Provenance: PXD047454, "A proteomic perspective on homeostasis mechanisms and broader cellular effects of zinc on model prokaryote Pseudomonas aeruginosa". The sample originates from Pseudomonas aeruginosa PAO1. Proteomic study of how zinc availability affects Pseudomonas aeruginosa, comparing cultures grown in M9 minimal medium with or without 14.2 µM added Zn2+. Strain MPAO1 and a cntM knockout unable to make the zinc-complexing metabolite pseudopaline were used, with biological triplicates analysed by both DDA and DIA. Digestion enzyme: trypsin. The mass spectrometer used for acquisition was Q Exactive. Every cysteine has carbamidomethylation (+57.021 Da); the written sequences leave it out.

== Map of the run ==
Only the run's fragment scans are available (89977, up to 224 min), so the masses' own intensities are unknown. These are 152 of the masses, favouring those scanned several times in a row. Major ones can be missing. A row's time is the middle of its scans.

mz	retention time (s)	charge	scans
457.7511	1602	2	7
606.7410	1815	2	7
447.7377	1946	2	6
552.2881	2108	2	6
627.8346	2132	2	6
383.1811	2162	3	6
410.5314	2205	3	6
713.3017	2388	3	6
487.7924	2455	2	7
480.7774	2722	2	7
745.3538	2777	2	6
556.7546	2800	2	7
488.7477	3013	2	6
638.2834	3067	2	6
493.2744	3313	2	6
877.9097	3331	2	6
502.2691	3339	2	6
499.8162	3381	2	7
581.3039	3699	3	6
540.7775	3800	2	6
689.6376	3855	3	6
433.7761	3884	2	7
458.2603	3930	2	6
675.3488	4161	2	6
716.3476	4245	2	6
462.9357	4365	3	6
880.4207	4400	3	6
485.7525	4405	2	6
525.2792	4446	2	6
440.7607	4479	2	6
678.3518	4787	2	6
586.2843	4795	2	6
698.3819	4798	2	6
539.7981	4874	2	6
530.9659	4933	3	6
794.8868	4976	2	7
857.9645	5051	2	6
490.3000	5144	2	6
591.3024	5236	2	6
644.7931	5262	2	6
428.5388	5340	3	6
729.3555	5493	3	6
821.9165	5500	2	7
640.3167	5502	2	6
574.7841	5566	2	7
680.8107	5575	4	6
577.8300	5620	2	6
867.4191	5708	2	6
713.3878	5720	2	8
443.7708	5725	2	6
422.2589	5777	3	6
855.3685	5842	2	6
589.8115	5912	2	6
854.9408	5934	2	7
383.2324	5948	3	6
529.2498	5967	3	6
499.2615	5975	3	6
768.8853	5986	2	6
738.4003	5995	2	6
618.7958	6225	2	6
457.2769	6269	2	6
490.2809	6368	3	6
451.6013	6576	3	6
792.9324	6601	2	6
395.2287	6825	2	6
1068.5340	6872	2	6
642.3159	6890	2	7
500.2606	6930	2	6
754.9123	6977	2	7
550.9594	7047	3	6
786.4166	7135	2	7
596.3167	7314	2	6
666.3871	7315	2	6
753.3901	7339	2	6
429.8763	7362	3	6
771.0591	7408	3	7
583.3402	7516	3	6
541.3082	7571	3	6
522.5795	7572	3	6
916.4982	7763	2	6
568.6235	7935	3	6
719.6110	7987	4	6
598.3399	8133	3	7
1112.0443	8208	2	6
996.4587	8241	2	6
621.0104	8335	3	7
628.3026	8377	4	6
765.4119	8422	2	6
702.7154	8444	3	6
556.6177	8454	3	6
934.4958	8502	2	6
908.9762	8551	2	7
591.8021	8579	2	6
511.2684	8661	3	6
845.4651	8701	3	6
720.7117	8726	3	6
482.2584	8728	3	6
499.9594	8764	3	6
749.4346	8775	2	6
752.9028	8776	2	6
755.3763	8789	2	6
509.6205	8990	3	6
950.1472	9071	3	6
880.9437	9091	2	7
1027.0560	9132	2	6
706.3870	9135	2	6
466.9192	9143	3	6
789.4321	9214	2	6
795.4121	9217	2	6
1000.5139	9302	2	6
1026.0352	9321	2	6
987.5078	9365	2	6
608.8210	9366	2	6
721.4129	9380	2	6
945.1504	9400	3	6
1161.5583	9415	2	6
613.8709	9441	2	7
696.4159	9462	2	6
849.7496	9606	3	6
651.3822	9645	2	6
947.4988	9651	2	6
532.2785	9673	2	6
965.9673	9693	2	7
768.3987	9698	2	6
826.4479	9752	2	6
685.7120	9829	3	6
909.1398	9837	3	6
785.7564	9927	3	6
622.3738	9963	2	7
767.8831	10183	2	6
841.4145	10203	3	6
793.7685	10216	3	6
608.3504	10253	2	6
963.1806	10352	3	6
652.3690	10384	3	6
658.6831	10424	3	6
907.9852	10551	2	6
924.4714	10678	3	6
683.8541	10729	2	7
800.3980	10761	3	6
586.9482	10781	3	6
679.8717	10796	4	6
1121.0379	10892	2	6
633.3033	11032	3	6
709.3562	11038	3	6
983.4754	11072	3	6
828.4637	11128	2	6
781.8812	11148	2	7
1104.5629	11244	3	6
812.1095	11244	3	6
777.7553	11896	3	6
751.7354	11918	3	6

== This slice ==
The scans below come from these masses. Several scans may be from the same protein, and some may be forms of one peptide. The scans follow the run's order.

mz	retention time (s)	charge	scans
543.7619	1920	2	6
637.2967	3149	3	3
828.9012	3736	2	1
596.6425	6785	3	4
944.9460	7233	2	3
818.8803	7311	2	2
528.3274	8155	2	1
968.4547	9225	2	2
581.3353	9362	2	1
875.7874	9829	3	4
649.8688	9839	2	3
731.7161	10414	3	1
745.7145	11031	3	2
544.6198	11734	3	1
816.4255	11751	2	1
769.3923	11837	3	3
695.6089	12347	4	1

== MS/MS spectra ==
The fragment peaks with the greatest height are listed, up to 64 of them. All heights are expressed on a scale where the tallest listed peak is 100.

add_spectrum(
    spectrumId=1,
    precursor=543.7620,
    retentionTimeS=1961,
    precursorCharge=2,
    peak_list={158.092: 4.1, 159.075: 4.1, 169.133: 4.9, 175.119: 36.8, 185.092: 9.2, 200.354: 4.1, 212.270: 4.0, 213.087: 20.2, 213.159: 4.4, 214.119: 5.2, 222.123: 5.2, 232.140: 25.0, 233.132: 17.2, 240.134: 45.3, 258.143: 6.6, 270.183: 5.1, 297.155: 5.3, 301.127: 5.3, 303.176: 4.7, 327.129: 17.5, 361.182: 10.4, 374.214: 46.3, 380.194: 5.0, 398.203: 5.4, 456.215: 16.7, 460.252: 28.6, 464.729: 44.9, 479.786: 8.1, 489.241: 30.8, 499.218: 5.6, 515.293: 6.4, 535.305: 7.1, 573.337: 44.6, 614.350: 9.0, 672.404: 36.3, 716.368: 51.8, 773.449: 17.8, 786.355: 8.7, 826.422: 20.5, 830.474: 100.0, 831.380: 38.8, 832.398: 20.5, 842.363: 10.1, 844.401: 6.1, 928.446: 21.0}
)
Candidate: SAPDNLDAQR, 99%
From: TPR repeat-containing protein PA4667 (PA4667, P42810)
Peak annotations:
y1: 175.12
y2: 303.18
y3: 374.21
y4: 489.24
y6: 716.37
y8: 928.45
y8++: 464.73
b2: 159.08
y1-NH3: 158.09
y8-NH3++: 456.22
PDN internal: 327.13
Further peaks fit a co-eluting peptide: EKGTVLVEGR, charge 2, m/z 544.31; its peaks: y2 232.14, b2 258.14, y3 361.18, y4 460.25, y5 573.34, y6 672.40, y7 773.45, y8 830.47

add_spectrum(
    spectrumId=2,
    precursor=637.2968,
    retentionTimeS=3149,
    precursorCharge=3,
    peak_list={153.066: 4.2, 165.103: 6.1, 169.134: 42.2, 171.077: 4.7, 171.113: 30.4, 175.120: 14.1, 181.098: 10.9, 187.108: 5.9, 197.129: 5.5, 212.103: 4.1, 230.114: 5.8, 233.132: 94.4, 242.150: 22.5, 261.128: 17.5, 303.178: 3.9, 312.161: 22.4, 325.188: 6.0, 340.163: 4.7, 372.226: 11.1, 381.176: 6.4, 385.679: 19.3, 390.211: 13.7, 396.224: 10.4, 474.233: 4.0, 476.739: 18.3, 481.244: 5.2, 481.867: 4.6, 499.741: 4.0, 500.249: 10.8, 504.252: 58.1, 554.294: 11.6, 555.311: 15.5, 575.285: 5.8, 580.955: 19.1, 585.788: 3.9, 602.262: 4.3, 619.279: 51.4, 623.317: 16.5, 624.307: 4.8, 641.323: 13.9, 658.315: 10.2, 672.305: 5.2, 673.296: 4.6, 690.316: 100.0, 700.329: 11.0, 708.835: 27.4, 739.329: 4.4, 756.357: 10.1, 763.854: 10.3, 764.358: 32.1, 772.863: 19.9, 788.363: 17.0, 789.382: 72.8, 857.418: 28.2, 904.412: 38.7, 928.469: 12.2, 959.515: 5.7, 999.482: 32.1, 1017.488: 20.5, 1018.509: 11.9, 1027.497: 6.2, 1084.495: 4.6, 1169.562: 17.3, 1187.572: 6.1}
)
Candidate: not identified

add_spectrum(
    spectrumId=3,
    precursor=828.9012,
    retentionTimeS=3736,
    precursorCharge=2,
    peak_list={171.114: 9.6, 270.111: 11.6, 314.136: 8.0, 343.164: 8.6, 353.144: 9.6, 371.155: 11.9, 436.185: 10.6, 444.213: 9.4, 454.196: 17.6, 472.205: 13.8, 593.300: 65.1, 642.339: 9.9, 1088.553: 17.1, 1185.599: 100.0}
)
Candidate: TPDGTPPVEDTAVETK, 90%
From: TPR repeat-containing protein PA4667 (PA4667, P42810)
Peak annotations:
y10: 1088.55
y11: 1185.60
y11++: 593.30
b3: 314.14
b4: 371.16
b5: 472.21
b4-H2O: 353.14
b5-H2O: 454.20
a2: 171.11
a4: 343.16
a5: 444.21
PDG internal: 270.11

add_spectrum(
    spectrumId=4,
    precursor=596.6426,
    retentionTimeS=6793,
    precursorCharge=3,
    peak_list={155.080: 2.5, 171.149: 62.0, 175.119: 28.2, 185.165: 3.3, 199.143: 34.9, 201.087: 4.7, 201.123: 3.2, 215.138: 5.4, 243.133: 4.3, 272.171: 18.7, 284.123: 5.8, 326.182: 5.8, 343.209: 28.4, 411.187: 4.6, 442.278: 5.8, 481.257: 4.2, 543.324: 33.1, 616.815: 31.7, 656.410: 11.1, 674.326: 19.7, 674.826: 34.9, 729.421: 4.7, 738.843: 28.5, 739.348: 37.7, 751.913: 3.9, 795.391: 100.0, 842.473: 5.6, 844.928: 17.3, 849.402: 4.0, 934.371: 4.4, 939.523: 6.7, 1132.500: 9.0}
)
Candidate: no confident match

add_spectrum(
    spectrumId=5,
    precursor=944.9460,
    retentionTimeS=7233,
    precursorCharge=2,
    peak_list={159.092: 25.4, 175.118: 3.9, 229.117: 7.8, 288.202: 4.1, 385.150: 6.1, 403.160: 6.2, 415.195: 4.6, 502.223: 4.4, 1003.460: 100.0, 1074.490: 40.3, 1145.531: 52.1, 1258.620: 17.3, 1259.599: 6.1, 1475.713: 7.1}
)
Candidate: VEWSEIAAPSCGQGEIR, 99%
From: Probable oxidoreductase (PA3256, Q9HYY4)
Peak annotations:
y1: 175.12
y2: 288.20
y9: 1003.46
y10: 1074.49
y11: 1145.53
y12: 1258.62
b2: 229.12
b3: 415.20
b4: 502.22
EWS-H2O internal: 385.15
EWS internal: 403.16
imm(W): 159.09

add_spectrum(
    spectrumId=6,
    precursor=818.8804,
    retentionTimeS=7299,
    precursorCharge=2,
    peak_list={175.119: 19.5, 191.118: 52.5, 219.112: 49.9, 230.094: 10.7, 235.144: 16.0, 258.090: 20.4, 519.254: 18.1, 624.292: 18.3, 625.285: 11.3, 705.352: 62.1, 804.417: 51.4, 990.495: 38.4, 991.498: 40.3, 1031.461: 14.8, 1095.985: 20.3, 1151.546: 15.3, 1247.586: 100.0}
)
Candidate: AFGNPCWVSVGSAER, 99%
From: Probable oxidoreductase (PA3256, Q9HYY4)
Peak annotations:
y1: 175.12
y5: 519.25
y7: 705.35
y8: 804.42
y9: 990.50
y11: 1247.59
y11++: 624.29
b2: 219.11
a2: 191.12
PC-CO internal: 230.09
PC internal: 258.09
y9 13C: 991.50

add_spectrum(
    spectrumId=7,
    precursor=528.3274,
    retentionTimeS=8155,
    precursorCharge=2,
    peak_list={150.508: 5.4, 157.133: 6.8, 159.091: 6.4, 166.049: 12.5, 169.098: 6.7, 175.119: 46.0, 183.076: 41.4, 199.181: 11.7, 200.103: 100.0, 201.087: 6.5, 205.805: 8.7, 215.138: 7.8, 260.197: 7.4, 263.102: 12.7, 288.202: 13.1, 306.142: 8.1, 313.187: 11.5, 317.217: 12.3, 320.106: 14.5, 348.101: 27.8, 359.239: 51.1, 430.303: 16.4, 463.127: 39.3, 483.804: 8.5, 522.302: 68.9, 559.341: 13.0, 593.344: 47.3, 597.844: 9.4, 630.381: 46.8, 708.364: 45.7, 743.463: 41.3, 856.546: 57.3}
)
Candidate: AQLIAELGLK, 99%
From: Probable oxidoreductase (PA3256, Q9HYY4)
Peak annotations:
y2: 260.20
y3: 317.22
y4: 430.30
y5: 559.34
y6: 630.38
y7: 743.46
y8: 856.55
b2: 200.10
b3: 313.19
y9-H2O++: 483.80
b2-NH3: 183.08
AE internal: 201.09

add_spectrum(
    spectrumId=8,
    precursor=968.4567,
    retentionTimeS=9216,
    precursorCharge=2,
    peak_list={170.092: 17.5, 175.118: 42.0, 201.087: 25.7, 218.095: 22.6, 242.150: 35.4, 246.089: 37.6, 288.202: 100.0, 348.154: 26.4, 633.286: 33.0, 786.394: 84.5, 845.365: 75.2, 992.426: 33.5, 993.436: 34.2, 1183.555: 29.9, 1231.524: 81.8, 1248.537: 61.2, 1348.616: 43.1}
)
Candidate: AEFAGLVQQFPDDDDLR, 99%
From: TPR repeat-containing protein PA4667 (PA4667, P42810)
Peak annotations:
y1: 175.12
y2: 288.20
y5: 633.29
y7: 845.37
y8: 992.43
y10: 1248.54
b2: 201.09
b3: 348.15
y10-NH3: 1231.52
AGL internal: 242.15
y8 13C: 993.44

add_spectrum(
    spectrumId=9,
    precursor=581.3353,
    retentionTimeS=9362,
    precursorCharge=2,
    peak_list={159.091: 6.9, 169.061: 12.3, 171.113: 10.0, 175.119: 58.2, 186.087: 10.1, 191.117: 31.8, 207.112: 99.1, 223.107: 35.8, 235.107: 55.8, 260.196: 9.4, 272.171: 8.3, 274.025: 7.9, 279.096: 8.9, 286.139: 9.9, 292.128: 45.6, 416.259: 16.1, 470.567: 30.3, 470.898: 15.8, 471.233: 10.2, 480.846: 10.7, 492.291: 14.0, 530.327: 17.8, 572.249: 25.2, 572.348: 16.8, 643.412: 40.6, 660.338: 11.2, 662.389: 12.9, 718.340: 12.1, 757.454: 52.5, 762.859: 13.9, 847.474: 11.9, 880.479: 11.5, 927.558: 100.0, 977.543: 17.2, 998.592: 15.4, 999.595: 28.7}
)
Candidate: YAGLNLELLR, 99%
From: Probable oxidoreductase (PA3256, Q9HYY4)
Peak annotations:
y1: 175.12
y4: 530.33
y5: 643.41
y6: 757.45
y8: 927.56
y9: 998.59
b2: 235.11
b3: 292.13
a2: 207.11
GL internal: 171.11

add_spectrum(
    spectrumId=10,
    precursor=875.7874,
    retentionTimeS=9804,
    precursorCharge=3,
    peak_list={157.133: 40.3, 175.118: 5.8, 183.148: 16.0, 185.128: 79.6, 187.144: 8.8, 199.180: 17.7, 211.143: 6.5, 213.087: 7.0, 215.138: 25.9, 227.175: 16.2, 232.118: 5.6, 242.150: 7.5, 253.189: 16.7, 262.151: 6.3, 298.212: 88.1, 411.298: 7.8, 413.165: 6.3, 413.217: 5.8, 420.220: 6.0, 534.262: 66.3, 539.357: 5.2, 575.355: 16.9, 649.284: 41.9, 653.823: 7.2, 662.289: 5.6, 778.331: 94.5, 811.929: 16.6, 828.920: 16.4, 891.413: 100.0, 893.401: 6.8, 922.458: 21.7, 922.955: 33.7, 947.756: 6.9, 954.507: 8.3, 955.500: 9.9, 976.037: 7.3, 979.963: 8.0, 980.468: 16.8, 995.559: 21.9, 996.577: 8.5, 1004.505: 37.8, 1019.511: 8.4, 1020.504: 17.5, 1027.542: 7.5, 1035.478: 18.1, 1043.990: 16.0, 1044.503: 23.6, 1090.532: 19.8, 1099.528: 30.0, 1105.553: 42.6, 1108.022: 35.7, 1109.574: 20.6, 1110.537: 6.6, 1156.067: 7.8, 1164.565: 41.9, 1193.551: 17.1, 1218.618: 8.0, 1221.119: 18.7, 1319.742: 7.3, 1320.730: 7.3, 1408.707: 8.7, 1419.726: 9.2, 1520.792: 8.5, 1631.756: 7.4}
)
Candidate: ALLLQQDGRPDEALTLLEDNSASR, 99%
From: TPR repeat-containing protein PA4667 (PA4667, P42810)
Peak annotations:
y1: 175.12
y2: 262.15
y4: 420.22
y5: 534.26
y6: 649.28
y7: 778.33
y8: 891.41
y9: 1004.51
y10: 1105.55
y11: 1218.62
y17++: 922.46
y18++: 979.96
y19++: 1043.99
y20++: 1108.02
y21++: 1164.57
y22++: 1221.12
b2: 185.13
b3: 298.21
b4: 411.30
b5: 539.36
b9: 995.56
b14: 1520.79
y19-NH3++: 1035.48
y20-NH3++: 1099.53
y21-NH3++: 1156.07
a2: 157.13
LT-CO internal: 187.14
LL-CO internal: 199.18
PD internal: 213.09
LT internal: 215.14
LL internal: 227.18
LQ internal: 242.15
PDEA internal: 413.17
y17++ 13C: 922.96
y18++ 13C: 980.47

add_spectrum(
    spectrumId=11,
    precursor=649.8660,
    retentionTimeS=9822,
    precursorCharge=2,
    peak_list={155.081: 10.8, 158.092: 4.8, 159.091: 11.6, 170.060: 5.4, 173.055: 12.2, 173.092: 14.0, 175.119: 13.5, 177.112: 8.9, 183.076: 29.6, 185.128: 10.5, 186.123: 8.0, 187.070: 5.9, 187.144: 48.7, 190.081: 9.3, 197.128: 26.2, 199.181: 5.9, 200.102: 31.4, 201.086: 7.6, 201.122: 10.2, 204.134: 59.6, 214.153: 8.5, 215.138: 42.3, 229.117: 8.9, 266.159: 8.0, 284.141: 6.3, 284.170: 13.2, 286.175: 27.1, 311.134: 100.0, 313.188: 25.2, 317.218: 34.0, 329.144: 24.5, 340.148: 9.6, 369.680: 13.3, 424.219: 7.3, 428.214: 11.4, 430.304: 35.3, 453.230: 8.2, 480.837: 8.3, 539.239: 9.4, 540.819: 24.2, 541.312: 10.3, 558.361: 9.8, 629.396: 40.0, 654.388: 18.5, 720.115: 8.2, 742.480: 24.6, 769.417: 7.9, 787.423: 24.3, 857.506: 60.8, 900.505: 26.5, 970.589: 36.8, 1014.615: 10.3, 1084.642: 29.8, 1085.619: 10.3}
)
Candidate: EAQLDLAQLLGK, 99%
From: Probable oxidoreductase (PA3256, Q9HYY4)
Peak annotations:
y2: 204.13
y3: 317.22
y4: 430.30
y5: 558.36
y6: 629.40
y7: 742.48
y8: 857.51
y9: 970.59
b2: 201.09
b3: 329.14
y2-H2O: 186.12
y10-H2O++: 540.82
y10-NH3++: 541.31
b2-H2O: 183.08
b3-H2O: 311.13
b4-H2O: 424.22
b5-H2O: 539.24
a2: 173.09
LA internal: 185.13
AQ internal: 200.10
LD-CO internal: 201.12
LD internal: 229.12
AQL internal: 313.19
AQLD internal: 428.21

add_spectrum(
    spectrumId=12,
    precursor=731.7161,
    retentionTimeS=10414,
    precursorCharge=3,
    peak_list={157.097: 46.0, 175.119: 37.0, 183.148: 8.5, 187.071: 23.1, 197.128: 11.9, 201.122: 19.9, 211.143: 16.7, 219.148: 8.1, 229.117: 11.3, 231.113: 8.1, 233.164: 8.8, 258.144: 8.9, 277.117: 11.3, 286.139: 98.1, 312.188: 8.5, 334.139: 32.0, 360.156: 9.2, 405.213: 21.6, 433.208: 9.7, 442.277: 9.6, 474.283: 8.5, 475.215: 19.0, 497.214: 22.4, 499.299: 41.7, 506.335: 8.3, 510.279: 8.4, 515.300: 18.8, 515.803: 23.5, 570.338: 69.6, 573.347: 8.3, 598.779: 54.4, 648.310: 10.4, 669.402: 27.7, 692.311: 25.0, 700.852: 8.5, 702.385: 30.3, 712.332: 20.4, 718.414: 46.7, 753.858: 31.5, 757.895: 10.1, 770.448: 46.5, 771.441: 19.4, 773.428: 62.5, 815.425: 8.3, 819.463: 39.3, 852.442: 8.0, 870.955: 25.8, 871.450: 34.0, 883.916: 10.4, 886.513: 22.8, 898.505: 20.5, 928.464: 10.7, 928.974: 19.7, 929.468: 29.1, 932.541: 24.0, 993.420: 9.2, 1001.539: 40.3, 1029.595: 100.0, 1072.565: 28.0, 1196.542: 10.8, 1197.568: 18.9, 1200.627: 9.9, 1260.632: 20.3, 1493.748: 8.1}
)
Candidate: unassigned
Seems to contain ions of: VGEFPITPDFVLK, charge 2, m/z 731.40; its peaks: b2 157.10, b3 286.14, b4 433.21, y4 506.34, y6 718.41, y7 819.46, y8 932.54, y9 1029.60

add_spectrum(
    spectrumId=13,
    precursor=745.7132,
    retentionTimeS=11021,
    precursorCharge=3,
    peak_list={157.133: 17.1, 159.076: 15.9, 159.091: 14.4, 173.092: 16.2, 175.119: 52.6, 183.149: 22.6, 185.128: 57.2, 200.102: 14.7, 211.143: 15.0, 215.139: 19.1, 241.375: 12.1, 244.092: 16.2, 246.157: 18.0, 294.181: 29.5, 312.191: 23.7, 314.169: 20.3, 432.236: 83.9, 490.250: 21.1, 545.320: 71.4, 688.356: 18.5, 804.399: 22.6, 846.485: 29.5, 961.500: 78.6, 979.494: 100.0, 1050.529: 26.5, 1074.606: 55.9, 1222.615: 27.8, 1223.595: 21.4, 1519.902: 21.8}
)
Candidate: IAEYLGADQEALDTSLLWAR, 90%
From: TPR repeat-containing protein PA4667 (PA4667, P42810)
Peak annotations:
y1: 175.12
y2: 246.16
y3: 432.24
y4: 545.32
y7: 846.49
y8: 961.50
y9: 1074.61
b2: 185.13
b3: 314.17
a2: 157.13
DQ internal: 244.09
imm(W): 159.09

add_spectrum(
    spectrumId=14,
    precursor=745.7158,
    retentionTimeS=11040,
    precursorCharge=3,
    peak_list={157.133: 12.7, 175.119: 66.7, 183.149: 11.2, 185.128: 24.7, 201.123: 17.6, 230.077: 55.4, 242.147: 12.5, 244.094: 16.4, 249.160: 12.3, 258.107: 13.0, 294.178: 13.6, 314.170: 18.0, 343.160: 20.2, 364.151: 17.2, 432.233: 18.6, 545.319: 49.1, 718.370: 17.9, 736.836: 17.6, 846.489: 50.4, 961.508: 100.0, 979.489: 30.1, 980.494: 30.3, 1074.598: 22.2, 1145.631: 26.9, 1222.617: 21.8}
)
The same precursor as scan 13 and at about the same time. The peaks in common include that scan's b2, b3, y1, y3, y4, y7, y8 and y9.
Candidate: IAEYLGADQEALDTSLLWAR, 99%
From: TPR repeat-containing protein PA4667 (PA4667, P42810)
Peak annotations:
y1: 175.12
y3: 432.23
y4: 545.32
y7: 846.49
y8: 961.51
y9: 1074.60
y10: 1145.63
b2: 185.13
b3: 314.17
b7: 718.37
a2: 157.13
SL internal: 201.12
LGA internal: 242.15
DQ internal: 244.09
QE internal: 258.11
AEY internal: 364.15

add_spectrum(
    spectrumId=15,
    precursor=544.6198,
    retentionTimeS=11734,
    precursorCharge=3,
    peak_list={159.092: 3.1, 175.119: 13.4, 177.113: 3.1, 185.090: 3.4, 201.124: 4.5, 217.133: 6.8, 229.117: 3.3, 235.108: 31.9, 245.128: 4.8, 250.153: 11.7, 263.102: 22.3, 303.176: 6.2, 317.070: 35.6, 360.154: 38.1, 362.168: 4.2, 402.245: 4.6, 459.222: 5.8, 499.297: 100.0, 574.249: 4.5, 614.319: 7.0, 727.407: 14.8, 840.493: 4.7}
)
Candidate: DFAPFDVILDPVGAR, 99%
From: Probable oxidoreductase (PA3256, Q9HYY4)
Peak annotations:
y1: 175.12
y3: 303.18
y4: 402.25
y5: 499.30
y5++: 250.15
y6: 614.32
y7: 727.41
y8: 840.49
b2: 263.10
a2: 235.11
LD-CO internal: 201.12
PF-CO internal: 217.13
LD internal: 229.12
PF internal: 245.13
PFD internal: 360.15
FDV internal: 362.17
PFDV internal: 459.22

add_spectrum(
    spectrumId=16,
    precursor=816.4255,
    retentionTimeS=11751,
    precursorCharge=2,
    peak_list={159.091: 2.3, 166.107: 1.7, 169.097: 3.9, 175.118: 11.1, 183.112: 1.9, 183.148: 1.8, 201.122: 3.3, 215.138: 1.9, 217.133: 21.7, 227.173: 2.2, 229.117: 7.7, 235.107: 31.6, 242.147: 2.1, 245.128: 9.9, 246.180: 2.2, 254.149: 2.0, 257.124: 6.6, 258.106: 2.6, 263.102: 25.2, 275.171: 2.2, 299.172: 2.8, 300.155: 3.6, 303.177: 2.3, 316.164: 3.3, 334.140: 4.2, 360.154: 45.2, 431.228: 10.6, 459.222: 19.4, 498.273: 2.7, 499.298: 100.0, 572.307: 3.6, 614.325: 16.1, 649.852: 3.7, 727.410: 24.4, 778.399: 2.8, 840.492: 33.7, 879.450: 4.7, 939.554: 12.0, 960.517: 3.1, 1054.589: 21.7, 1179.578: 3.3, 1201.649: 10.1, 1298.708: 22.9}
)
The same neutral mass as scan 15, at another charge and at about the same time. Recurring here: scan 15's b2, y1, y3, y5, y6, y7 and y8.
Candidate: DFAPFDVILDPVGAR, 99%
From: Probable oxidoreductase (PA3256, Q9HYY4)
Peak annotations:
y1: 175.12
y3: 303.18
y5: 499.30
y6: 614.33
y7: 727.41
y8: 840.49
y9: 939.55
y10: 1054.59
y11: 1201.65
y12: 1298.71
y12++: 649.85
b2: 263.10
b3: 334.14
a2: 235.11
AP internal: 169.10
LD-CO internal: 201.12
PF-CO internal: 217.13
IL internal: 227.17
LD internal: 229.12
PF internal: 245.13
PVG internal: 254.15
FAP internal: 316.16
PFD internal: 360.15
PFDV internal: 459.22
PFDVI internal: 572.31

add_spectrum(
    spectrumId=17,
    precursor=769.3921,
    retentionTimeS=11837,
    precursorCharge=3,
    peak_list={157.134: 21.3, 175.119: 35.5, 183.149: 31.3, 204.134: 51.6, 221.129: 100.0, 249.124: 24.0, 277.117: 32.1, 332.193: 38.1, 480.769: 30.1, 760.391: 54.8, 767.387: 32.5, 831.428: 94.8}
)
Candidate: TFPIVDAEAAFEALASNQVQGK, 60%; another sequence or form, 40%
From: Probable oxidoreductase (PA3256, Q9HYY4), if the peptide is right
Peak annotations:
y2: 204.13
y3: 332.19
y7: 760.39
y8: 831.43
b2: 249.12
a2: 221.13
FE internal: 277.12

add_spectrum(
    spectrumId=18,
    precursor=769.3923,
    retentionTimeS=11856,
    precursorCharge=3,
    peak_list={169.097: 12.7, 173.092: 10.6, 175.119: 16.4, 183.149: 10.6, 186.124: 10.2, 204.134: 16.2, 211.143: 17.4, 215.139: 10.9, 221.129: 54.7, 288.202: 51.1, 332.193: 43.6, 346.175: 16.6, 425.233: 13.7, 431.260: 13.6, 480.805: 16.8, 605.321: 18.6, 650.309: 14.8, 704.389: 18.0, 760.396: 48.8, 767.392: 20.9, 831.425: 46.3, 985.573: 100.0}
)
Candidate: TFPIVDAEAAFEALASNQVQGK, 90%
From: Probable oxidoreductase (PA3256, Q9HYY4)
Peak annotations:
y2: 204.13
y3: 332.19
y4: 431.26
y7: 760.40
y8: 831.43
b3: 346.18
y2-H2O: 186.12
a2: 221.13
PI-CO internal: 183.15
PI internal: 211.14

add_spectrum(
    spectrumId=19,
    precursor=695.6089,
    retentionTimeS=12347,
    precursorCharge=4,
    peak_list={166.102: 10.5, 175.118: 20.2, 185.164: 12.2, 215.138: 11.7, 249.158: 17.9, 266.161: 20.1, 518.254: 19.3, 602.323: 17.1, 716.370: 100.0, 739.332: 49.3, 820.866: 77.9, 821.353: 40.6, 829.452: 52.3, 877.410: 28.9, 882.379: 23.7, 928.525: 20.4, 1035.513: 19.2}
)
Candidate: no peptide assigned

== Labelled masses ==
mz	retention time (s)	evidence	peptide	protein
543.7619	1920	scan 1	SAPDNLDAQR	PA4667
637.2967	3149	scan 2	unknown	-
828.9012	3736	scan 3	TPDGTPPVEDTAVETK	PA4667
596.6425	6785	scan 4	unknown	-
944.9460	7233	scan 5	VEWSEIAAPSCGQGEIR	Probable oxidoreductase (Q9HYY4)
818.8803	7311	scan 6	AFGNPCWVSVGSAER	Probable oxidoreductase (Q9HYY4)
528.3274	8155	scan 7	AQLIAELGLK	Probable oxidoreductase (Q9HYY4)
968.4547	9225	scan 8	AEFAGLVQQFPDDDDLR	PA4667
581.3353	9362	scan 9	YAGLNLELLR	Probable oxidoreductase (Q9HYY4)
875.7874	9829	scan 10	ALLLQQDGRPDEALTLLEDNSASR	PA4667
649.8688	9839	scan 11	EAQLDLAQLLGK	Probable oxidoreductase (Q9HYY4)
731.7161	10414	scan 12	unknown	-
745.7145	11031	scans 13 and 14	IAEYLGADQEALDTSLLWAR	PA4667
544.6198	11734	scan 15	DFAPFDVILDPVGAR	Probable oxidoreductase (Q9HYY4)
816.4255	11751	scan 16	DFAPFDVILDPVGAR	Probable oxidoreductase (Q9HYY4)
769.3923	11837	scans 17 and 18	TFPIVDAEAAFEALASNQVQGK	Probable oxidoreductase (Q9HYY4)
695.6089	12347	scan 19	unknown	-

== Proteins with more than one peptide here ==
- Scans 1, 3, 8, 10, 13 and 14: 5 peptides of TPR repeat-containing protein PA4667 (PA4667, P42810). These scans cover residues 39-54, 109-138, 209-232 and 290-306 of its 590 residues.
- Scans 5, 6, 7, 9, 11, 15, 16 and 18: 7 peptides of Probable oxidoreductase (PA3256, Q9HYY4). These scans cover residues 11-27, 157-171, 195-219, 234-245, 263-272 and 289-310 of its 320 residues. Scan 17 may belong here too.